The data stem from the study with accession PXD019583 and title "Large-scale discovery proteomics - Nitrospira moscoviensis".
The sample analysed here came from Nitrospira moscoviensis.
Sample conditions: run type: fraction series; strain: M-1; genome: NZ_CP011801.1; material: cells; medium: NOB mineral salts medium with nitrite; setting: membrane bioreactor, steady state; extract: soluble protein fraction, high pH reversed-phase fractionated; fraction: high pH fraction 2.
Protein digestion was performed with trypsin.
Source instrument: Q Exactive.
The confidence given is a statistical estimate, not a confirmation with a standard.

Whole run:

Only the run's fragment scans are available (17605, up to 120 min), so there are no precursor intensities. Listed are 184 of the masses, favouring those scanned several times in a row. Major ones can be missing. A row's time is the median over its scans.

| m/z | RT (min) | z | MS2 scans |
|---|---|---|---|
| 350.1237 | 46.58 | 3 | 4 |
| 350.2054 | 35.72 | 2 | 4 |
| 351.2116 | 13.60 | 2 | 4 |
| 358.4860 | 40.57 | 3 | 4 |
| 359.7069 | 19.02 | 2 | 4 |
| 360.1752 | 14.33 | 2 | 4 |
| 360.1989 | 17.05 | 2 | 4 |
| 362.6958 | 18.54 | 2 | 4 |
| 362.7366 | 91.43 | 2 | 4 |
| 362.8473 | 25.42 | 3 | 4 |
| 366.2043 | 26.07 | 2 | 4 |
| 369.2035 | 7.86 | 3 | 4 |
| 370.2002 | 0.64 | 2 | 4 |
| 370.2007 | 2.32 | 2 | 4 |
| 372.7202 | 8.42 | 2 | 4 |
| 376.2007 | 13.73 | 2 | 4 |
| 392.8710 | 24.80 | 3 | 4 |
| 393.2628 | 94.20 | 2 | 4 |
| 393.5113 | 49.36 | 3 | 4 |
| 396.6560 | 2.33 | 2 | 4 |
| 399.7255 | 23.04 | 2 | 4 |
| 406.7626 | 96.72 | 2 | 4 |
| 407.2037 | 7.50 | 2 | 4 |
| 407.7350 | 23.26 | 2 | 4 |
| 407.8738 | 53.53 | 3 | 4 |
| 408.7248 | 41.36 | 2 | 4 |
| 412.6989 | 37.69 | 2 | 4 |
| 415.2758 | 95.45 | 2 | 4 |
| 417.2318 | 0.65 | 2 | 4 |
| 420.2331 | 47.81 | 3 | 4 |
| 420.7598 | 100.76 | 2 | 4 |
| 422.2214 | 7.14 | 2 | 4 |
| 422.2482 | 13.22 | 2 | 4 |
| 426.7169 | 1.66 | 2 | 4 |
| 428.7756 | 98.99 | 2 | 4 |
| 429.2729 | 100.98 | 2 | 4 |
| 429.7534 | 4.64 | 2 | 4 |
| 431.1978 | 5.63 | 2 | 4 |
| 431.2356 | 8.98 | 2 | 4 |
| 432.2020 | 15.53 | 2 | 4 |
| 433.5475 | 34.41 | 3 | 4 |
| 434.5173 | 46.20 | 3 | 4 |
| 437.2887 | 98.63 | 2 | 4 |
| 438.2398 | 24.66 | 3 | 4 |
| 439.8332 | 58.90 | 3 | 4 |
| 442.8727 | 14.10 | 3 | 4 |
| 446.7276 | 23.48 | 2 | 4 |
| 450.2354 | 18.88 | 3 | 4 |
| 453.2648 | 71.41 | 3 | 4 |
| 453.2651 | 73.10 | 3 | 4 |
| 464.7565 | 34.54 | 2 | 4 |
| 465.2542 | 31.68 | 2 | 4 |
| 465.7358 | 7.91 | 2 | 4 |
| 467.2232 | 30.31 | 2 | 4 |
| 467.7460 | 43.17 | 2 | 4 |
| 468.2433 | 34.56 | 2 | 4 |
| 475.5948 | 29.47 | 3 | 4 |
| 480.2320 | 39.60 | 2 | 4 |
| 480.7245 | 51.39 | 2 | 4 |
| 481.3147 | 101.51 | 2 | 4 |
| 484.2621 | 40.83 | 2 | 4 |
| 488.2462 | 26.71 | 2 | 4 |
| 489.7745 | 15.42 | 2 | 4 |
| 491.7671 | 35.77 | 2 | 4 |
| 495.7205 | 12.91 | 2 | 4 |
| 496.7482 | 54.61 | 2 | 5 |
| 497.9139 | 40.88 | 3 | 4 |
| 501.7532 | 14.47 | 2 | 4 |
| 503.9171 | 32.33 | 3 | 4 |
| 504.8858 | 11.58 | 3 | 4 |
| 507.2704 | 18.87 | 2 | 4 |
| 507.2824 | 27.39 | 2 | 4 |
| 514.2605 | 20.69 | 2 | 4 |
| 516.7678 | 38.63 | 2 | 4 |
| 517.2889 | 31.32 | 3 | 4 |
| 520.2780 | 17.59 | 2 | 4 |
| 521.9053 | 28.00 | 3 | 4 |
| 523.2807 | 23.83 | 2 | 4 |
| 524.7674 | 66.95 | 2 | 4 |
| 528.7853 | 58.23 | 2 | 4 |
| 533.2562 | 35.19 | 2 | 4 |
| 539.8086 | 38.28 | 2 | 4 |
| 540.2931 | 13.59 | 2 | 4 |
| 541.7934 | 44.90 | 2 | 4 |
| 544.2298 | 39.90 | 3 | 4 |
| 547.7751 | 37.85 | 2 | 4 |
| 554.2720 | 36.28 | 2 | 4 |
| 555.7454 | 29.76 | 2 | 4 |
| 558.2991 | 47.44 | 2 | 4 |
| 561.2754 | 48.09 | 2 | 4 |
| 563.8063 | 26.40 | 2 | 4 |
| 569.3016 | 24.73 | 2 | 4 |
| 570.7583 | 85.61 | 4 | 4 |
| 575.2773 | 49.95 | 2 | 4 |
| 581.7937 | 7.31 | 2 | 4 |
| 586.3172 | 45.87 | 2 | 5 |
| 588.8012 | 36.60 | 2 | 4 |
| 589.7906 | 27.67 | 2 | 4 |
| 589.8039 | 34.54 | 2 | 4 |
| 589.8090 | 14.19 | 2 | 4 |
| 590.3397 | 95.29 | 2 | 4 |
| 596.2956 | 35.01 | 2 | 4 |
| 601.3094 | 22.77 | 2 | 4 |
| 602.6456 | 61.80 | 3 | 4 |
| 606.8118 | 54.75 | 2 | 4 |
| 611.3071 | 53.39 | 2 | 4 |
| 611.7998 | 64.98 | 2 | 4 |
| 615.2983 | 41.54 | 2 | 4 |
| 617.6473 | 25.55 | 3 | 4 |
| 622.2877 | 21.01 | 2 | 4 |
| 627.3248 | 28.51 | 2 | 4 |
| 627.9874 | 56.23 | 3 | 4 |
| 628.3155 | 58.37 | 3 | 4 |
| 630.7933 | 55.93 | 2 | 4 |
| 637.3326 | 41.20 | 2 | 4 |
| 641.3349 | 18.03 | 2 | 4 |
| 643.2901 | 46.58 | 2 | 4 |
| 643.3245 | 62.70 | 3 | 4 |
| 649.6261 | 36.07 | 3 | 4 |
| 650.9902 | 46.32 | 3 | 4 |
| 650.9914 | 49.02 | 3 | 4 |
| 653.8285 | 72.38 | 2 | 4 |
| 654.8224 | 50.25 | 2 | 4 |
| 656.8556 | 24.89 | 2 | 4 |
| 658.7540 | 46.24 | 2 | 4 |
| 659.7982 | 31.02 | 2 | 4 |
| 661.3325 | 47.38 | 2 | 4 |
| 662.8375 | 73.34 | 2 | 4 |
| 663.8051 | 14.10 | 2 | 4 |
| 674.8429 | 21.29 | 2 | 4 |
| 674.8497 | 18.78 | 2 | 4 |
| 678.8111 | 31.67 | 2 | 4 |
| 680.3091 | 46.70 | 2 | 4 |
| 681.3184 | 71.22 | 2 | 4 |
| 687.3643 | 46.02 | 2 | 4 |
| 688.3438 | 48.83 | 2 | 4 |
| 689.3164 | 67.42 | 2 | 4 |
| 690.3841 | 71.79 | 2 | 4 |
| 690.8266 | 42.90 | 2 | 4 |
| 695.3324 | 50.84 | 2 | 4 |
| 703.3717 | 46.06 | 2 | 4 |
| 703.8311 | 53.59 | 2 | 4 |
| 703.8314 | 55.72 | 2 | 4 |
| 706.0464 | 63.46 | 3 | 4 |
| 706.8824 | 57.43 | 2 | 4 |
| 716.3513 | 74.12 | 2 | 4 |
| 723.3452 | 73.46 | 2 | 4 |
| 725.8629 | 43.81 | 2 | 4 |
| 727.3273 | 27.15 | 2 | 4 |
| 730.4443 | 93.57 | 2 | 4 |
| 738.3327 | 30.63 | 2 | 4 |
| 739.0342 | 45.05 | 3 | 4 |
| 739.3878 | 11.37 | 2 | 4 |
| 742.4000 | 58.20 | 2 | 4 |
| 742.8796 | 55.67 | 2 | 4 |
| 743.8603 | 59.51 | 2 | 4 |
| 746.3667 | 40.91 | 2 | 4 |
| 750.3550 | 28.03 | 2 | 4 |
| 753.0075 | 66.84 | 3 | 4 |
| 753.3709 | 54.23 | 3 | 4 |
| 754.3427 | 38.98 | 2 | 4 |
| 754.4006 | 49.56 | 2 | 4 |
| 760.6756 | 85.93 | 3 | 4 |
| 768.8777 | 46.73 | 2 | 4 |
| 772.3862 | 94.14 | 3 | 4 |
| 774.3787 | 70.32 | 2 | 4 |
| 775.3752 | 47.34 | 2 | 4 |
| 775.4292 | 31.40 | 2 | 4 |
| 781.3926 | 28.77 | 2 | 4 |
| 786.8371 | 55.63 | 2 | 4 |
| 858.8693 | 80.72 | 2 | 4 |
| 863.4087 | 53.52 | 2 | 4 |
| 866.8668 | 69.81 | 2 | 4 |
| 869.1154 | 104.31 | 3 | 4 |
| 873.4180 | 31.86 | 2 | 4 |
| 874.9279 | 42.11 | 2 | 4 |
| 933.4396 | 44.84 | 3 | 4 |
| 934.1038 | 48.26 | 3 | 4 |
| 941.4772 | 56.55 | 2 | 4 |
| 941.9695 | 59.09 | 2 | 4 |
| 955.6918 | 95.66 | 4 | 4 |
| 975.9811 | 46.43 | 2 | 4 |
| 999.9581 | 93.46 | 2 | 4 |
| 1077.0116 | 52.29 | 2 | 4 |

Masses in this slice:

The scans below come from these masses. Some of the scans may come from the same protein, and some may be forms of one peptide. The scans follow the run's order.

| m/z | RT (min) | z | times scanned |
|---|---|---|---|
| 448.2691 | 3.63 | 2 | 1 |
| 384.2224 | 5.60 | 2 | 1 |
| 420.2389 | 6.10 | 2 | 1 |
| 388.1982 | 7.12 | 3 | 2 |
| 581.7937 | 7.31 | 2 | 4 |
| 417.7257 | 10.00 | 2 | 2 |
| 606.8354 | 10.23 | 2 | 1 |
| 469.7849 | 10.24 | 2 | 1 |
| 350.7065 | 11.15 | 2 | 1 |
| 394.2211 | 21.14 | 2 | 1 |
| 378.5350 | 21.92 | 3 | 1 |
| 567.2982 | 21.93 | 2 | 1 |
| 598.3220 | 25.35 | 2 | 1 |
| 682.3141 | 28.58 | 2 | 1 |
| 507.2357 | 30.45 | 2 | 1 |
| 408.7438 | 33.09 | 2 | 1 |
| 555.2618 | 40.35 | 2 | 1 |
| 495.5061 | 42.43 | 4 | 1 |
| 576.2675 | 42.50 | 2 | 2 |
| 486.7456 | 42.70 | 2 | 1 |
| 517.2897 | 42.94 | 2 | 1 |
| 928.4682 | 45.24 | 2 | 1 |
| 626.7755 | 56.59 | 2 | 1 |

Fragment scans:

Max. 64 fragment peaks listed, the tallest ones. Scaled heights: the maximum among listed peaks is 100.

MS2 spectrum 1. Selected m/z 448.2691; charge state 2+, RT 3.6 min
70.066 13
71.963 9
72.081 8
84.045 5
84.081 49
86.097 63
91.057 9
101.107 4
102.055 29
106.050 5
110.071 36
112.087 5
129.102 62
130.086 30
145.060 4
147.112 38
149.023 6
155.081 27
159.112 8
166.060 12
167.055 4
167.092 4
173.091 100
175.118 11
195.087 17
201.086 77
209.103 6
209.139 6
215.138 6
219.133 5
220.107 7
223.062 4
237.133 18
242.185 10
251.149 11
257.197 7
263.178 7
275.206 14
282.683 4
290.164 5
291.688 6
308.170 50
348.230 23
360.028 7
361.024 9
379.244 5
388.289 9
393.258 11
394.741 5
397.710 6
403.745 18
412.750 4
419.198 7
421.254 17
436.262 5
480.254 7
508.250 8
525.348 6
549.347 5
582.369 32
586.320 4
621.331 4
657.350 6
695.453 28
ID: AELGHLKK (prob. 99%)
Peak identities: 84.045 immonium E-H2O | 84.081 immonium K-NH3 | 86.097 immonium L/I | 101.107 immonium K | 102.055 immonium E | 110.071 immonium H | 129.102 y1-H2O | 130.086 y1-NH3 | 147.112 y1 | 167.092 int(GH-CO) | 173.091 a2 | 195.087 int(GH) | 201.086 b2 | 242.185 int(LK) | 251.149 int(HL) | 257.197 y2-H2O | 263.178 y4++ | 275.206 y2 | 291.688 y5++ | 308.170 int(LGH) | 348.230 y6++ | 379.244 int(HLK) | 388.289 y3 | 403.745 y7-H2O++ | 412.750 y7++ | 421.254 int(LGHL) | 436.262 int(GHLK) | 480.254 a5 | 508.250 b5 | 525.348 y4 | 582.369 y5 | 621.331 b6 | 695.453 y6

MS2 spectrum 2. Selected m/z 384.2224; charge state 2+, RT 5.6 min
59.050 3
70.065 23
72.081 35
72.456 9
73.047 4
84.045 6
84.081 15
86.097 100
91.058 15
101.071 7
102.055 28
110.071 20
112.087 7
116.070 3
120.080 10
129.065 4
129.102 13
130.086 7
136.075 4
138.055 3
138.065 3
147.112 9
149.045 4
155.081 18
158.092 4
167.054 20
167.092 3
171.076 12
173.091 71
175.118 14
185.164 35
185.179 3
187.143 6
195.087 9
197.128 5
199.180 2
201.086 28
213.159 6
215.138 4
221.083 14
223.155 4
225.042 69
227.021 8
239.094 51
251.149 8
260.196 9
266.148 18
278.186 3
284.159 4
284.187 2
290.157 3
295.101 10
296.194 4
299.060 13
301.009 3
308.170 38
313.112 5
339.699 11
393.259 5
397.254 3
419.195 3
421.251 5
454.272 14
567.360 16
Compared with scan 1, the neutral mass is about 128.09 Da lighter. Recurring here: scan 1's b2 and y1. Shifted by that mass: scan 1's y3 to 260.196 (y2 here), y4 to 397.254 (y3 here), y5 to 454.272 (y4 here), y6 to 567.360 (y5 here).
ID: AELGHLK (prob. 95%)
Peak identities: 84.045 immonium E-H2O | 84.081 immonium K-NH3 | 86.097 immonium L/I | 102.055 immonium E | 110.071 immonium H | 129.102 y1-H2O | 130.086 y1-NH3 | 147.112 y1 | 173.091 a2 | 201.086 b2 | 260.196 y2 | 308.170 int(LGH) | 339.699 y6-H2O++ | 397.254 y3 | 421.251 int(LGHL) | 454.272 y4 | 567.360 y5

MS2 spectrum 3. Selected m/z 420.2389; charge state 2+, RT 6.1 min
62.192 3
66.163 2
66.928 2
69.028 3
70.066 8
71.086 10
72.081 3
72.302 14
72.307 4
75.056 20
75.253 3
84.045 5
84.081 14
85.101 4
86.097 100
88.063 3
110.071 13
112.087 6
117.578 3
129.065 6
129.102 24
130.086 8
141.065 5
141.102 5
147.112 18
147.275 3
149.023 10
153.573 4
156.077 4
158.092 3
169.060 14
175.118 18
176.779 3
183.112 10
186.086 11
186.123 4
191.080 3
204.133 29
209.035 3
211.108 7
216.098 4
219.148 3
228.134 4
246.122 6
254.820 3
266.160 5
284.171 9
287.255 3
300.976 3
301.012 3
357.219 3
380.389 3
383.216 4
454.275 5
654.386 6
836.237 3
ID: GQSLGIHK (prob. 95%)
Peak identities: 84.045 immonium Q-NH3 | 84.081 immonium K-NH3 | 86.097 immonium L/I | 110.071 immonium H | 129.102 y1-H2O | 130.086 y1-NH3 | 147.112 y1 | 158.092 a2 | 169.060 b2-NH3 | 186.086 b2 | 266.160 y2-H2O | 284.171 y2 | 383.216 y7-NH3++ | 454.275 y4 | 654.386 y6

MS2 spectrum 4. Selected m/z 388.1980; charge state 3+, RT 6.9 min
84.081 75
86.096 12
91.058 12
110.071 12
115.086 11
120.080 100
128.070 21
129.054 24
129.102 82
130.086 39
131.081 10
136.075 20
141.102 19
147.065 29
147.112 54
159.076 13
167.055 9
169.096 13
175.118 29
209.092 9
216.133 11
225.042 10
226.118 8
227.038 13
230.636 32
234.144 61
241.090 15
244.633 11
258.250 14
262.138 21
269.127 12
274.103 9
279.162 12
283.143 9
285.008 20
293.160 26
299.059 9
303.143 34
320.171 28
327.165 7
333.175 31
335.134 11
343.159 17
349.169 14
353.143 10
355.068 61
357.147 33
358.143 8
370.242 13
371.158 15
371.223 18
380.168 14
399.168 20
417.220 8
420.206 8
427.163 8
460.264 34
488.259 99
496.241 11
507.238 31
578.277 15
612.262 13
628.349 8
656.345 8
ID: YRPAPASADSK (prob. 99%)
Peak identities: 84.081 immonium K-NH3 | 129.102 y1-H2O | 130.086 y1-NH3 | 136.075 immonium Y | 147.112 y1 | 216.133 y2-H2O | 234.144 y2 | 244.633 b4++ | 274.103 int(SAD) | 293.160 b5++ | 303.143 b2-NH3 | 320.171 b2 | 327.165 int(APAS) | 349.169 y3 | 417.220 b3 | 420.206 y4 | 460.264 a4 | 488.259 b4 | 507.238 y5 | 578.277 y6 | 628.349 a6 | 656.345 b6

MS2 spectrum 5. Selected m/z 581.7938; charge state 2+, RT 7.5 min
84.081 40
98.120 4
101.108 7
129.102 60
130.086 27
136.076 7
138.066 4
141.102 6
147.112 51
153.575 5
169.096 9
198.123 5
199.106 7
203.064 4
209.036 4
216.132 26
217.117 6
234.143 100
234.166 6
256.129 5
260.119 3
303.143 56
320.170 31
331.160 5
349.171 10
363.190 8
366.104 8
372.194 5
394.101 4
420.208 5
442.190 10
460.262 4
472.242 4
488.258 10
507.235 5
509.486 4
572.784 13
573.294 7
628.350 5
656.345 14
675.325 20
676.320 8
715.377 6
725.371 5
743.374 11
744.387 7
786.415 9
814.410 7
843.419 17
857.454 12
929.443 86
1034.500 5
The same neutral mass as scan 4, at another charge. Shared peaks include that scan's b2, b4, b6, y1, y2, y3, y4 and y5.
ID: YRPAPASADSK (prob. 99%)
Peak identities: 84.081 immonium K-NH3 | 101.108 immonium K | 129.102 y1-H2O | 130.086 y1-NH3 | 136.076 immonium Y | 141.102 int(PA-CO) | 147.112 y1 | 169.096 int(PA) | 203.064 int(DS) | 216.132 y2-H2O | 217.117 y2-NH3 | 234.143 y2 | 256.129 int(PAS) | 303.143 b2-NH3 | 320.170 b2 | 331.160 y3-H2O | 349.171 y3 | 363.190 b7-H2O++ | 372.194 b7++ | 420.208 y4 | 442.190 int(PASAD) | 460.262 a4 | 488.258 b4 | 507.235 y5 | 572.784 prec-H2O++ | 628.350 a6 | 656.345 b6 | 675.325 y7 | 725.371 b7-H2O | 743.374 b7 | 814.410 b8 | 843.419 y9 | 929.443 b9

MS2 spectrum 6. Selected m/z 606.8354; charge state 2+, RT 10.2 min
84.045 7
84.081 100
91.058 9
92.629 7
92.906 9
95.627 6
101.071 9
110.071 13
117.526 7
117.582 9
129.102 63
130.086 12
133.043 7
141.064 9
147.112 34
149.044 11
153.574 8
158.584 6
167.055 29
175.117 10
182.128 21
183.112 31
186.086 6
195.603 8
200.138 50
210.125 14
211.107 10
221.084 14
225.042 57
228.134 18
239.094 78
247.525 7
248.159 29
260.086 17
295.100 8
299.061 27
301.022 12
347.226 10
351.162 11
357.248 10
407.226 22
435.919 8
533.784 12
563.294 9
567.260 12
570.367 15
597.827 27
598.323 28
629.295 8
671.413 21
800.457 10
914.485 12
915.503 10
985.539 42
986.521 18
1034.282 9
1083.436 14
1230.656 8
ID: QVANETGRPLK (prob. 99%)
Peak identities: 84.045 immonium E-H2O | 84.081 immonium K-NH3 | 101.071 a1 | 129.102 y1-H2O | 130.086 y1-NH3 | 147.112 y1 | 200.138 a2 | 210.125 b2-H2O | 211.107 b2-NH3 | 228.134 b2 | 357.248 y3 | 533.784 b10++ | 570.367 y5 | 597.827 prec-H2O++ | 598.323 prec-NH3++ | 671.413 y6 | 800.457 y7 | 985.539 y9

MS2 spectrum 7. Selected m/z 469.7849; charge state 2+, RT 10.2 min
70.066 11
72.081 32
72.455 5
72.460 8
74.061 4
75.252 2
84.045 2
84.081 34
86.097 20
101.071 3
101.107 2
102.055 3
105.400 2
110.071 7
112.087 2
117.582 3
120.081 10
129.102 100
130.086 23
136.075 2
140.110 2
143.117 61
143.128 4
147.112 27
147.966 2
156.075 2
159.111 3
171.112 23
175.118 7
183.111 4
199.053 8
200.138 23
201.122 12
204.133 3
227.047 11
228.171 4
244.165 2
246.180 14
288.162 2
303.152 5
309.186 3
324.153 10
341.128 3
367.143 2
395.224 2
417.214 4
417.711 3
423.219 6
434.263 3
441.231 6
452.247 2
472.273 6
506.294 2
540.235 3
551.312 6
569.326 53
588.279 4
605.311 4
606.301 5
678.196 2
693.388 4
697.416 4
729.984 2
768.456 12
ID: AVAKPPEVK (prob. 99%)
Peak identities: 70.066 immonium P | 72.081 immonium V | 84.045 immonium E-H2O | 84.081 immonium K-NH3 | 101.107 immonium K | 102.055 immonium E | 129.102 y1-H2O | 130.086 y1-NH3 | 143.117 a2 | 147.112 y1 | 171.112 b2 | 200.138 int(AK) | 228.171 y2-H2O | 246.180 y2 | 324.153 int(PPE) | 423.219 int(PPEV) | 434.263 y8++ | 452.247 int(KPPE) | 472.273 y4 | 551.312 y5-H2O | 569.326 y5 | 693.388 b7 | 697.416 y6 | 768.456 y7

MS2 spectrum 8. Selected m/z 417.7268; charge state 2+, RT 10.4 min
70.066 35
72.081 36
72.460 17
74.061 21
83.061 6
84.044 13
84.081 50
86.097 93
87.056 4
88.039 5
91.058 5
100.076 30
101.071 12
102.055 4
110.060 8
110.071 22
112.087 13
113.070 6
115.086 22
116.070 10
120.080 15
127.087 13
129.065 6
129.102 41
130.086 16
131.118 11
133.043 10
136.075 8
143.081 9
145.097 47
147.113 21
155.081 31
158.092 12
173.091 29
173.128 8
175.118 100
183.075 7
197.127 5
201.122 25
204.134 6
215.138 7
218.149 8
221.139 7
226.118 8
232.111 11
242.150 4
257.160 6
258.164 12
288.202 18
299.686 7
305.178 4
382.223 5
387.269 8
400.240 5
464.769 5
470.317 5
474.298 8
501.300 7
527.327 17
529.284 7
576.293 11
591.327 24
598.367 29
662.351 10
ID: ATAGM(ox)VIR (prob. 98%)
Peak identities: 72.081 immonium V | 74.061 immonium T | 86.097 immonium L/I | 112.087 immonium R-NH3 | 145.097 a2 | 155.081 b2-H2O | 158.092 y1-NH3 | 173.091 b2 | 175.118 y1 | 226.118 b3-H2O | 288.202 y2 | 387.269 y3 | 527.327 y5-CH4SO | 591.327 y5 | 598.367 y6-CH4SO

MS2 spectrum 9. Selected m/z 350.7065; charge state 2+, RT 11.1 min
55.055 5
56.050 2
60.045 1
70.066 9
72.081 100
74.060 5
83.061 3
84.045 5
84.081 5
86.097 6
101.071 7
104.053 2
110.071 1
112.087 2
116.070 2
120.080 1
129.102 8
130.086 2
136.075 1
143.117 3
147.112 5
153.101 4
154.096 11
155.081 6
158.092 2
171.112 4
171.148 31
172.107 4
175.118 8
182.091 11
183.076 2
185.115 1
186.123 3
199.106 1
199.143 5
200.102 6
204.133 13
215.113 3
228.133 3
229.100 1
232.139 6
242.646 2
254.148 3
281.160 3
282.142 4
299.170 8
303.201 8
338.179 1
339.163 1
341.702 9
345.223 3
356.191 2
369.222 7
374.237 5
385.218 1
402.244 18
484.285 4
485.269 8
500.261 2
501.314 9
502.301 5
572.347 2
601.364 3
ID: QAVGLGR (prob. 99%)
Peak identities: 72.081 immonium V | 84.045 immonium Q-NH3 | 86.097 immonium L/I | 101.071 a1 | 112.087 immonium R-NH3 | 143.117 int(AV-CO) | 158.092 y1-NH3 | 171.112 int(AV) | 172.107 a2 | 175.118 y1 | 182.091 b2-H2O | 183.076 b2-NH3 | 200.102 b2 | 215.113 y2-NH3 | 228.133 int(AVG) | 232.139 y2 | 242.646 y5-NH3++ | 281.160 b3-H2O | 282.142 b3-NH3 | 299.170 b3 | 338.179 b4-H2O | 339.163 b4-NH3 | 341.702 prec-H2O++ | 345.223 y3 | 356.191 b4 | 385.218 y4-NH3 | 402.244 y4 | 484.285 y5-NH3 | 501.314 y5 | 572.347 y6

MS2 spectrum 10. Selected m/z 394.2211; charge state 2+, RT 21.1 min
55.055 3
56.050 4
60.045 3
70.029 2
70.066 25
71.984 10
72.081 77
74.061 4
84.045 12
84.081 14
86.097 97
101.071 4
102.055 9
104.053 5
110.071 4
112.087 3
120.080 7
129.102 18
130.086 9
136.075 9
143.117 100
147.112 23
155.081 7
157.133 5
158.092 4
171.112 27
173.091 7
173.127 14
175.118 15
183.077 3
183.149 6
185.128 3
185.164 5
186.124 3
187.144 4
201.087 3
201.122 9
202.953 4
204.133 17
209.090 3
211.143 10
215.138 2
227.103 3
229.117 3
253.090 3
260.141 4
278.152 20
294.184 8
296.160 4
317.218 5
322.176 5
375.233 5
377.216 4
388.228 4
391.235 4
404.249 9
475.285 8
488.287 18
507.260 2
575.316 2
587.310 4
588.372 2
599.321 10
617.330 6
ID: AVEPLMK (prob. 98%)
Peak identities: 70.066 immonium P | 72.081 immonium V | 84.045 immonium E-H2O | 84.081 immonium K-NH3 | 86.097 immonium L/I | 102.055 immonium E | 104.053 immonium M | 129.102 y1-H2O | 130.086 y1-NH3 | 143.117 a2 | 147.112 y1 | 171.112 b2 | 183.149 int(PL-CO) | 201.122 int(VE-CO) | 209.090 int(EP-H2O) | 211.143 int(PL) | 227.103 int(EP) | 229.117 int(VE) | 260.141 y2-H2O | 278.152 y2 | 391.235 y3 | 488.287 y4 | 599.321 y5-H2O | 617.330 y5

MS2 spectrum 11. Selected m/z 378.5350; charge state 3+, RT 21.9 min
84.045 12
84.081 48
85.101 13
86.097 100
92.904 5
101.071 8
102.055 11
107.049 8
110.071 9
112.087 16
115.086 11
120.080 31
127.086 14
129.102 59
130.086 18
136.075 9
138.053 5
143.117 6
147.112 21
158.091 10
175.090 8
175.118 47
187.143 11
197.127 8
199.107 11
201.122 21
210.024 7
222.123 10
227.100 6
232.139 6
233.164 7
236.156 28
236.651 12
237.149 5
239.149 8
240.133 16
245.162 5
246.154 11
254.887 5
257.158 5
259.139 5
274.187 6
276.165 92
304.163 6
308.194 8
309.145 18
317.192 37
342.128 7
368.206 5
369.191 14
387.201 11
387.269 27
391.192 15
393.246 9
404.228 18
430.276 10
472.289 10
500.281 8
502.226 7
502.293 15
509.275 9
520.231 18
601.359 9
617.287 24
ID: QKFIPEDTR (prob. 99%)
Peak identities: 84.045 immonium E-H2O | 84.081 immonium K-NH3 | 86.097 immonium L/I | 101.071 a1 | 102.055 immonium E | 112.087 immonium R-NH3 | 120.080 b2-H2O++ | 158.091 y1-NH3 | 175.118 y1 | 199.107 int(PE-CO) | 227.100 int(PE) | 239.149 b2-H2O | 240.133 b2-NH3 | 257.158 b2 | 259.139 y2-NH3 | 276.165 y2 | 309.145 y5++ | 342.128 int(PED) | 387.201 b3-NH3 | 391.192 y3 | 404.228 b3 | 500.281 b4-NH3 | 502.226 y4-H2O | 520.231 y4 | 617.287 y5

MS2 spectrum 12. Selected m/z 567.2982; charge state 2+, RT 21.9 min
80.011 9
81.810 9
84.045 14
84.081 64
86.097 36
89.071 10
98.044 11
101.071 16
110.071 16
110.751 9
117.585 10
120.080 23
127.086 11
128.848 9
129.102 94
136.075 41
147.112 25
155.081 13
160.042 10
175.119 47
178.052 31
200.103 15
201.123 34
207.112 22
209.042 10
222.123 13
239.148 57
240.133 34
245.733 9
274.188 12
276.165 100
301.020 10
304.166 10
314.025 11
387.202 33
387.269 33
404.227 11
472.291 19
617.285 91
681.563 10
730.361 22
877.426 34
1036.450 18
The same neutral mass as scan 11, in a different charge state and at about the same time. Shared peaks include scan 11's b3, y1, y2 and y5.
ID: QKFIPEDTR (prob. 99%)
Peak identities: 84.045 immonium E-H2O | 84.081 immonium K-NH3 | 86.097 immonium L/I | 101.071 a1 | 120.080 immonium F | 175.119 y1 | 239.148 b2-H2O | 240.133 b2-NH3 | 276.165 y2 | 387.202 b3-NH3 | 404.227 b3 | 617.285 y5 | 730.361 y6 | 877.426 y7

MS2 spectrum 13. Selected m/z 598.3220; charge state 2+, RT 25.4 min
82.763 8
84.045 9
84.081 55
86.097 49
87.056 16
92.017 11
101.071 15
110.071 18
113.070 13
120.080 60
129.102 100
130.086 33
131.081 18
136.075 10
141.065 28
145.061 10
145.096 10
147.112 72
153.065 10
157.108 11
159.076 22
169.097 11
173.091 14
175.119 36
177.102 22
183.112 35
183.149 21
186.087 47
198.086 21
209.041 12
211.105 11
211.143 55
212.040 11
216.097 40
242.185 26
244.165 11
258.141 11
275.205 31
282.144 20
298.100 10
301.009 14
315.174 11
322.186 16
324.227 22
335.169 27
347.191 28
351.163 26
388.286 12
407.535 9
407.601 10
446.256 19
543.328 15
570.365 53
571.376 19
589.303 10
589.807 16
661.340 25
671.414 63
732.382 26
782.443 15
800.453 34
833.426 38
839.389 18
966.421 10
Against scan 6, this peptide measures about 17.03 Da lighter. Shared peaks include scan 6's y1, y5, y6 and y7. Moved by the same mass: scan 6's b2 to 211.105.
ID: (pyro)-QVANETGRPLK (prob. 99%)
Peak identities: 84.045 a1 | 84.081 immonium K-NH3 | 86.097 immonium L/I | 87.056 immonium N | 101.071 immonium Q | 129.102 y1-H2O | 130.086 y1-NH3 | 147.112 y1 | 183.112 a2 | 211.105 b2 | 242.185 y2-H2O | 282.144 b3 | 315.174 int(TGR) | 570.365 y5 | 589.807 prec-NH3++ | 671.414 y6 | 782.443 y7-H2O | 800.453 y7 | 839.389 b8
Further peaks fit a co-eluting peptide: ASGFTASQVAEK, 2+, precursor 598.30. Ions: 159.076 b2 | 216.097 b3 | 347.191 y3 | 446.256 y4 | 661.340 y6 | 732.382 y7 | 833.426 y8

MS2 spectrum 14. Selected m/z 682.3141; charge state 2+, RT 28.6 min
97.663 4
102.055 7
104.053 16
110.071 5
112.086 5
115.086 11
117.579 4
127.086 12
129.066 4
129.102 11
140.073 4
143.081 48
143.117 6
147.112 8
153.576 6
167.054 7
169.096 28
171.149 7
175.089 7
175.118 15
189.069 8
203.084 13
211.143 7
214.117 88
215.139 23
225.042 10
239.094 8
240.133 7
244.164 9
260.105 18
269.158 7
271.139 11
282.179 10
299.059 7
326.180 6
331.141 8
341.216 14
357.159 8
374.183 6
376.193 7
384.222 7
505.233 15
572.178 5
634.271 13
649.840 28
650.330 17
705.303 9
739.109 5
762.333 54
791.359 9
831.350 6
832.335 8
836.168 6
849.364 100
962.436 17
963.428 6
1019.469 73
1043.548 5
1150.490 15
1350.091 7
ID: AAAMGLSGAEENSR (prob. 99%)
Peak identities: 102.055 immonium E | 104.053 immonium M | 112.086 immonium R-NH3 | 115.086 a2 | 129.066 int(GA) | 143.081 b2 | 175.089 int(AM-CO) | 175.118 y1 | 189.069 int(MG) | 203.084 int(AM) | 214.117 b3 | 260.105 int(AMG) | 331.141 int(AAMG) | 376.193 y3 | 505.233 y4 | 634.271 y5 | 762.333 y7 | 831.350 y8-H2O | 832.335 y8-NH3 | 849.364 y8 | 1019.469 y10

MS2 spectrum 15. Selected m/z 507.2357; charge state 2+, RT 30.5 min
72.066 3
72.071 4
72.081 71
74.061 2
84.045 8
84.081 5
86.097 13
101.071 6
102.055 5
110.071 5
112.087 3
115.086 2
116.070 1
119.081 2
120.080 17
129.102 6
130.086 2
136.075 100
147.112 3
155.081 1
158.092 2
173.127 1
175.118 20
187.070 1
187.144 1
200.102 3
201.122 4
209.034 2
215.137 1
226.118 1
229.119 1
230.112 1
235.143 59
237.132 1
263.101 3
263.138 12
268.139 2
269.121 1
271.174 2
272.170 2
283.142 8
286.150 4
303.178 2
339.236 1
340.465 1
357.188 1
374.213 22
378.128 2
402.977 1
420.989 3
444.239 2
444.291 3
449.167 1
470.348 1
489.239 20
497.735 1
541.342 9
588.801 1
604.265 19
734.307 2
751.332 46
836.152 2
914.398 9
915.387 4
ID: VYFDDAQR (prob. 99%)
Peak identities: 72.081 immonium V | 84.045 immonium Q-NH3 | 101.071 immonium Q | 112.087 immonium R-NH3 | 120.080 immonium F | 136.075 immonium Y | 158.092 y1-NH3 | 175.118 y1 | 187.070 int(DA) | 200.102 int(AQ) | 235.143 a2 | 263.101 int(FD) | 263.138 b2 | 286.150 y2-NH3 | 303.178 y2 | 357.188 y3-NH3 | 374.213 y3 | 378.128 int(FDD) | 449.167 int(FDDA) | 489.239 y4 | 604.265 y5 | 734.307 y6-NH3 | 751.332 y6 | 914.398 y7

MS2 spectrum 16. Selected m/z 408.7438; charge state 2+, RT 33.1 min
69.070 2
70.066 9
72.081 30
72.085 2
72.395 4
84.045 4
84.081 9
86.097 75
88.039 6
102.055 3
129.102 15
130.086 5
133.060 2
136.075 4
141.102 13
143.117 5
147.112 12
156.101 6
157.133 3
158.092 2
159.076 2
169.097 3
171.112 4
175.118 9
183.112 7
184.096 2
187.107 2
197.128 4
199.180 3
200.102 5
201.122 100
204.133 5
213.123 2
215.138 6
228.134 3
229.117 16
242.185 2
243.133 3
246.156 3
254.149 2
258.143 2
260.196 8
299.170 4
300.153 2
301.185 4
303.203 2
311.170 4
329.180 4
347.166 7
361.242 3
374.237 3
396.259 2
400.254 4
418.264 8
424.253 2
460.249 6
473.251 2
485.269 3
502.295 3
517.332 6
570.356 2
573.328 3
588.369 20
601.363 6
ID: DIAVGTLK (prob. 99%)
Peak identities: 72.081 immonium V | 84.081 immonium K-NH3 | 86.097 immonium L/I | 88.039 a1 | 129.102 y1-H2O | 130.086 y1-NH3 | 143.117 int(AV-CO) | 147.112 y1 | 159.076 int(GT) | 171.112 int(AV) | 197.128 int(TL-H2O) | 201.122 a2 | 215.138 int(TL) | 228.134 int(AVG) | 229.117 b2 | 242.185 y2-H2O | 258.143 int(VGT) | 260.196 y2 | 300.153 b3 | 329.180 int(AVGT) | 361.242 y3 | 400.254 y4-H2O | 418.264 y4 | 517.332 y5 | 570.356 y6-H2O | 588.369 y6

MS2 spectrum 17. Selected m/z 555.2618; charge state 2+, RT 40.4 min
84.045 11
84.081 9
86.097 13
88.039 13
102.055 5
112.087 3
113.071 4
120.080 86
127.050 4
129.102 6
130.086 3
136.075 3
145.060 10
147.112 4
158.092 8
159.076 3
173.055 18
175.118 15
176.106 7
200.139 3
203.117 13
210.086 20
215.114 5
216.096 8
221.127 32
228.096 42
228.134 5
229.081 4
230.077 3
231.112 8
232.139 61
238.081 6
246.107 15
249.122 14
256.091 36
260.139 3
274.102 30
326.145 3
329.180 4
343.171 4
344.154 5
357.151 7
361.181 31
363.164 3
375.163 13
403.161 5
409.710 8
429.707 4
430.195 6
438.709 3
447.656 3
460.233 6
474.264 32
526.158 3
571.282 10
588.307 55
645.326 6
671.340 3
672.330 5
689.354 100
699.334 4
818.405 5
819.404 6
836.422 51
ID: DGTFTNLEGR (prob. 99%)
Peak identities: 84.045 immonium E-H2O | 86.097 immonium L/I | 88.039 a1 | 102.055 immonium E | 112.087 immonium R-NH3 | 120.080 immonium F | 145.060 a2 | 158.092 y1-NH3 | 159.076 int(GT) | 173.055 b2 | 175.118 y1 | 200.139 int(NL-CO) | 215.114 y2-NH3 | 216.096 int(TN) | 221.127 int(TF-CO) | 228.134 int(NL) | 231.112 int(TF-H2O) | 232.139 y2 | 246.107 a3 | 249.122 int(TF) | 256.091 b3-H2O | 274.102 b3 | 329.180 int(TNL) | 343.171 y3-H2O | 344.154 y3-NH3 | 361.181 y3 | 363.164 int(FTN) | 403.161 b4-H2O | 409.710 y7-H2O++ | 460.233 y8-H2O++ | 474.264 y4 | 571.282 y5-NH3 | 588.307 y5 | 671.340 y6-H2O | 672.330 y6-NH3 | 689.354 y6 | 818.405 y7-H2O | 836.422 y7

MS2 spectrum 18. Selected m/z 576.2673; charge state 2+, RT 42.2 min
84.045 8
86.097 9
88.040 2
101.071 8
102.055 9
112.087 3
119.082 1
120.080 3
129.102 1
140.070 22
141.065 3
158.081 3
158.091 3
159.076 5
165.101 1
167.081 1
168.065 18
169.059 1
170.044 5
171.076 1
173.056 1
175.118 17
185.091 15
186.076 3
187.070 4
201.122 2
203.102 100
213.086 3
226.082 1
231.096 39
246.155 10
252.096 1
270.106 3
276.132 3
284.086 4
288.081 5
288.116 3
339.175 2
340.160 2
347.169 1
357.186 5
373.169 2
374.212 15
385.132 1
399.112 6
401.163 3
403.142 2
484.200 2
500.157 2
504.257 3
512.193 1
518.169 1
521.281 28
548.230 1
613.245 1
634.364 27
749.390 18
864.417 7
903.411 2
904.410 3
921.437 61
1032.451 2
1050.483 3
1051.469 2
ID: TEGDDLFQAR (prob. 99%)
Peak identities: 84.045 immonium E-H2O | 86.097 immonium L/I | 88.040 immonium D | 101.071 immonium Q | 102.055 immonium E | 112.087 immonium R-NH3 | 120.080 immonium F | 158.091 y1-NH3 | 159.076 int(EG-CO) | 169.059 int(EG-H2O) | 173.056 int(GD) | 175.118 y1 | 187.070 int(EG) | 203.102 a2 | 213.086 b2-H2O | 231.096 b2 | 246.155 y2 | 270.106 b3-H2O | 276.132 int(FQ) | 288.081 int(GDD) | 288.116 b3 | 347.169 int(FQA) | 357.186 y3-NH3 | 374.212 y3 | 385.132 b4-H2O | 401.163 int(GDDL) | 403.142 b4 | 500.157 b5-H2O | 504.257 y4-NH3 | 518.169 b5 | 521.281 y4 | 613.245 b6-H2O | 634.364 y5 | 749.390 y6 | 864.417 y7 | 904.410 y8-NH3 | 921.437 y8 | 1050.483 y9

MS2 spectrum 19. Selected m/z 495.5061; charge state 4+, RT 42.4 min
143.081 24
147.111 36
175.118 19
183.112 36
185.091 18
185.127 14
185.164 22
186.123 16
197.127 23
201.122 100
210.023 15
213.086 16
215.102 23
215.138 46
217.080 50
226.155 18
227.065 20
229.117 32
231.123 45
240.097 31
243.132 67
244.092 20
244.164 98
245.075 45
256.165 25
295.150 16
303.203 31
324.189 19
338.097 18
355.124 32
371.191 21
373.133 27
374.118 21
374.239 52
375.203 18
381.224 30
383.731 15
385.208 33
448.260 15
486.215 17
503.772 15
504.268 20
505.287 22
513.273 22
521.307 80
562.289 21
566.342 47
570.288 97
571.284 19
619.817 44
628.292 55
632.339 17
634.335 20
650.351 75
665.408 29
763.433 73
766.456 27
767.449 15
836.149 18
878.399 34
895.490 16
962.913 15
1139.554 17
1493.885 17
ID: AAIEQDLVDEETVGKHPK (prob. 99%)
Peak identities: 143.081 b2 | 147.111 y1 | 226.155 y2-H2O | 244.164 y2 | 256.165 b3 | 355.124 int(EQD-H2O) | 371.191 int(IEQ) | 373.133 int(EQD) | 374.118 int(DEE) | 381.224 y3 | 383.731 y7++ | 385.208 b4 | 448.260 y8++ | 486.215 int(IEQD) | 503.772 y9-H2O++ | 504.268 y9-NH3++ | 513.273 b5 | 566.342 y5 | 570.288 y10++ | 619.817 y11++ | 628.292 b6 | 665.408 y6 | 766.456 y7 | 895.490 y8 | 1139.554 y10

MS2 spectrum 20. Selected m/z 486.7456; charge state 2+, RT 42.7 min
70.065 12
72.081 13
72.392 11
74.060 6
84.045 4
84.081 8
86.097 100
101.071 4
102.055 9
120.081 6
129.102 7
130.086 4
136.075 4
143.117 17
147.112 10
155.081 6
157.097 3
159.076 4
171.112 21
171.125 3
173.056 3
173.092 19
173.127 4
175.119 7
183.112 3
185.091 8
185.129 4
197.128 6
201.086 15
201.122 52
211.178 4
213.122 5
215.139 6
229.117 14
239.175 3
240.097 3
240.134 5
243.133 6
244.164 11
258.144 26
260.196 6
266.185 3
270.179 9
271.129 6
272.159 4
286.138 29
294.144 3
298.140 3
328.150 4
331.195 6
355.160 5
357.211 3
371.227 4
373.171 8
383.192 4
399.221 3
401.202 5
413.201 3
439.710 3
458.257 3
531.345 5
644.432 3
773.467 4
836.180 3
ID: no confident match

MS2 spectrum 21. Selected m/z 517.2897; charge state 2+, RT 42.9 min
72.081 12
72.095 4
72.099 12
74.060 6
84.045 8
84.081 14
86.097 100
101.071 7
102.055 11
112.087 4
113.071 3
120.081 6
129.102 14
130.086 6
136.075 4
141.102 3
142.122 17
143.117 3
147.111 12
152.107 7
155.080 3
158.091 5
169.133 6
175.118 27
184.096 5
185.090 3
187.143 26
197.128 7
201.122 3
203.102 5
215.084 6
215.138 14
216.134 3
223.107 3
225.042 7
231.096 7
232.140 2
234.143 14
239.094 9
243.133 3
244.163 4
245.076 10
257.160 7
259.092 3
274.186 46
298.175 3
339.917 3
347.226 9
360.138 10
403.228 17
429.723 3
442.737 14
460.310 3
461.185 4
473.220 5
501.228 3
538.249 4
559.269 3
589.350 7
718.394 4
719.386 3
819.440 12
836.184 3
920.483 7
ID: LTTEELLSK (prob. 99%)
Peak identities: 74.060 immonium T | 84.045 immonium E-H2O | 84.081 immonium K-NH3 | 86.097 immonium L/I | 102.055 immonium E | 129.102 y1-H2O | 130.086 y1-NH3 | 147.111 y1 | 187.143 a2 | 197.128 b2-H2O | 215.138 b2 | 216.134 y2-H2O | 234.143 y2 | 298.175 b3-H2O | 347.226 y3 | 360.138 int(TEE) | 460.310 y4 | 461.185 int(TTEE) | 473.220 int(TEEL) | 589.350 y5 | 718.394 y6 | 819.440 y7 | 920.483 y8

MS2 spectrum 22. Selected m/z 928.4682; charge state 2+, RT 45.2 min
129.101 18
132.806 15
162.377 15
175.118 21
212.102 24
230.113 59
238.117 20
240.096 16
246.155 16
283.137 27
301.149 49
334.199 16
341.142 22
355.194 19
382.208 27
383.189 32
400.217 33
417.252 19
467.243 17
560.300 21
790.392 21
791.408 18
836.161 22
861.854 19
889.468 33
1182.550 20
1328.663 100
ID: QTAVQPDGAVVTEEANVK (prob. 90%)
Peak identities: 129.101 y1-H2O | 212.102 b2-H2O | 230.113 b2 | 283.137 b3-H2O | 301.149 b3 | 341.142 int(QPD) | 382.208 b4-H2O | 383.189 b4-NH3 | 400.217 b4 | 560.300 y5 | 790.392 y7 | 1328.663 y13

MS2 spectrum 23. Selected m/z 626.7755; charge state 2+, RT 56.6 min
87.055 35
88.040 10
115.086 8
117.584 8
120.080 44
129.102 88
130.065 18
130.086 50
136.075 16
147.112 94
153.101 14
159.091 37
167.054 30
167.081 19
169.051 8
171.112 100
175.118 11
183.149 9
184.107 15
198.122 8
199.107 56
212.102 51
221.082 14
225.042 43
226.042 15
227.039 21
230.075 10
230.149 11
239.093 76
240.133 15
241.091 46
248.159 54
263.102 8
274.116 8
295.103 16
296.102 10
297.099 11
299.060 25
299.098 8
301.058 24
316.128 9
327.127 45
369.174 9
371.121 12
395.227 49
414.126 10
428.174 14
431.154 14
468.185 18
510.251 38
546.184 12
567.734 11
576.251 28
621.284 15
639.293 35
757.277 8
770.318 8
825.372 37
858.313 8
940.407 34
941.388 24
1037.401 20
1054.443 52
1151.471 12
ID: TPNDWEDFTK (prob. 99%)
Peak identities: 87.055 immonium N | 88.040 immonium D | 120.080 immonium F | 129.102 y1-H2O | 130.086 y1-NH3 | 147.112 y1 | 159.091 immonium W | 171.112 a2 | 184.107 int(PN-CO) | 199.107 b2 | 212.102 int(PN) | 230.075 int(ND) | 230.149 y2-H2O | 248.159 y2 | 263.102 int(DF) | 316.128 int(WE) | 327.127 int(PND) | 395.227 y3 | 428.174 b4 | 431.154 int(DWE) | 510.251 y4 | 567.734 y9-NH3++ | 576.251 y9++ | 621.284 y5-H2O | 639.293 y5 | 757.277 int(PNDWED) | 825.372 y6 | 858.313 b7 | 940.407 y7 | 1054.443 y8

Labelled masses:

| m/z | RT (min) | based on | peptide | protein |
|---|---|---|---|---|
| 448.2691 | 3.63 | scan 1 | AELGHLKK | rplC |
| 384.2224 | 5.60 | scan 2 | AELGHLK | rplC |
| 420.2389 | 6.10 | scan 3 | GQSLGIHK | Putative Patatin-like phospholipase (A0A0K2GER8) |
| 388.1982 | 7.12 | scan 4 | YRPAPASADSK | Putative NADH-quinone oxidoreductase, subunit G (A0A0K2G6N0) |
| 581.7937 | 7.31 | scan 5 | YRPAPASADSK | Putative NADH-quinone oxidoreductase, subunit G (A0A0K2G6N0) |
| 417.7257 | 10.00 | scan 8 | ATAGM(ox)VIR | Putative NADH-quinone oxidoreductase, subunit G (A0A0K2G6N0) |
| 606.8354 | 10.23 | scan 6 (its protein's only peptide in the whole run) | QVANETGRPLK | Putative nickel insertion protein (A0A0K2G7U4) (rests on one peptide) |
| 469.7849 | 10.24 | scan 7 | AVAKPPEVK | LemA family protein (A0A0K2GJ93) |
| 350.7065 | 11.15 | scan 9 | QAVGLGR | Putative NADH-quinone oxidoreductase, subunit G (A0A0K2G6N0) |
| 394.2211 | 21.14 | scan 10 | AVEPLMK | HEAT repeat domain-containing protein (A0A0K2GIV6) |
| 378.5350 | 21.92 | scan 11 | QKFIPEDTR | Putative NADH-quinone oxidoreductase, subunit G (A0A0K2G6N0) |
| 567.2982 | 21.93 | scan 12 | QKFIPEDTR | Putative NADH-quinone oxidoreductase, subunit G (A0A0K2G6N0) |
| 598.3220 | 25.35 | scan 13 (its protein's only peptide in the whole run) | (pyro)-QVANETGRPLK | Putative nickel insertion protein (A0A0K2G7U4) (rests on one peptide) |
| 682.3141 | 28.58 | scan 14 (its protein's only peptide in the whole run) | AAAMGLSGAEENSR | HEAT repeat domain-containing protein (A0A0K2G6S4) (rests on one peptide) |
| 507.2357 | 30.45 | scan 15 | VYFDDAQR | Lipoprotein SmpA/OmlA domain-containing protein (A0A0K2GJQ8) |
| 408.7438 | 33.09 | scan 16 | DIAVGTLK | HEAT repeat domain-containing protein (A0A0K2GIV6) |
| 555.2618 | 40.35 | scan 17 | DGTFTNLEGR | Putative NADH-quinone oxidoreductase, subunit G (A0A0K2G6N0) |
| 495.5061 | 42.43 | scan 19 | AAIEQDLVDEETVGKHPK | Putative NADH-quinone oxidoreductase, subunit G (A0A0K2G6N0) |
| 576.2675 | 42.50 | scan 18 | TEGDDLFQAR | Putative NADH-quinone oxidoreductase, subunit G (A0A0K2G6N0) |
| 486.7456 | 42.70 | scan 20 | not assigned | - |
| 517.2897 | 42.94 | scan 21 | LTTEELLSK | Putative Patatin-like phospholipase (A0A0K2GER8) |
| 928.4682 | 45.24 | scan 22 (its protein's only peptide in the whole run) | QTAVQPDGAVVTEEANVK | Uncharacterized protein (A0A0K2GEC9) (rests on one peptide) |
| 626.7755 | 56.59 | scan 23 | TPNDWEDFTK | Putative NADH-quinone oxidoreductase, subunit G (A0A0K2G6N0) |

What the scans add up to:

- Scans 1 and 2: 2 peptides of Large ribosomal subunit protein uL3 (rplC, A0A0K2G9U3). These scans cover residues 63-70 of its 206 residues.
- Scans 3 and 21: 2 peptides of Putative Patatin-like phospholipase (NITMOv2_3043, A0A0K2GER8). These scans cover residues 244-251 and 279-287 of its 316 residues.
- Scans 4, 5, 8, 9, 11, 12, 17, 18, 19 and 23: 8 peptides of Putative NADH-quinone oxidoreductase, subunit G (NITMOv2_0163, A0A0K2G6N0). These scans cover residues 80-97, 140-148, 381-397, 465-482, 684-693 and 773-783 of its 901 residues.
- Scans 10 and 16: 2 peptides of HEAT repeat domain-containing protein (NITMOv2_4497, A0A0K2GIV6). These scans cover residues 176-183 and 257-263 of its 365 residues.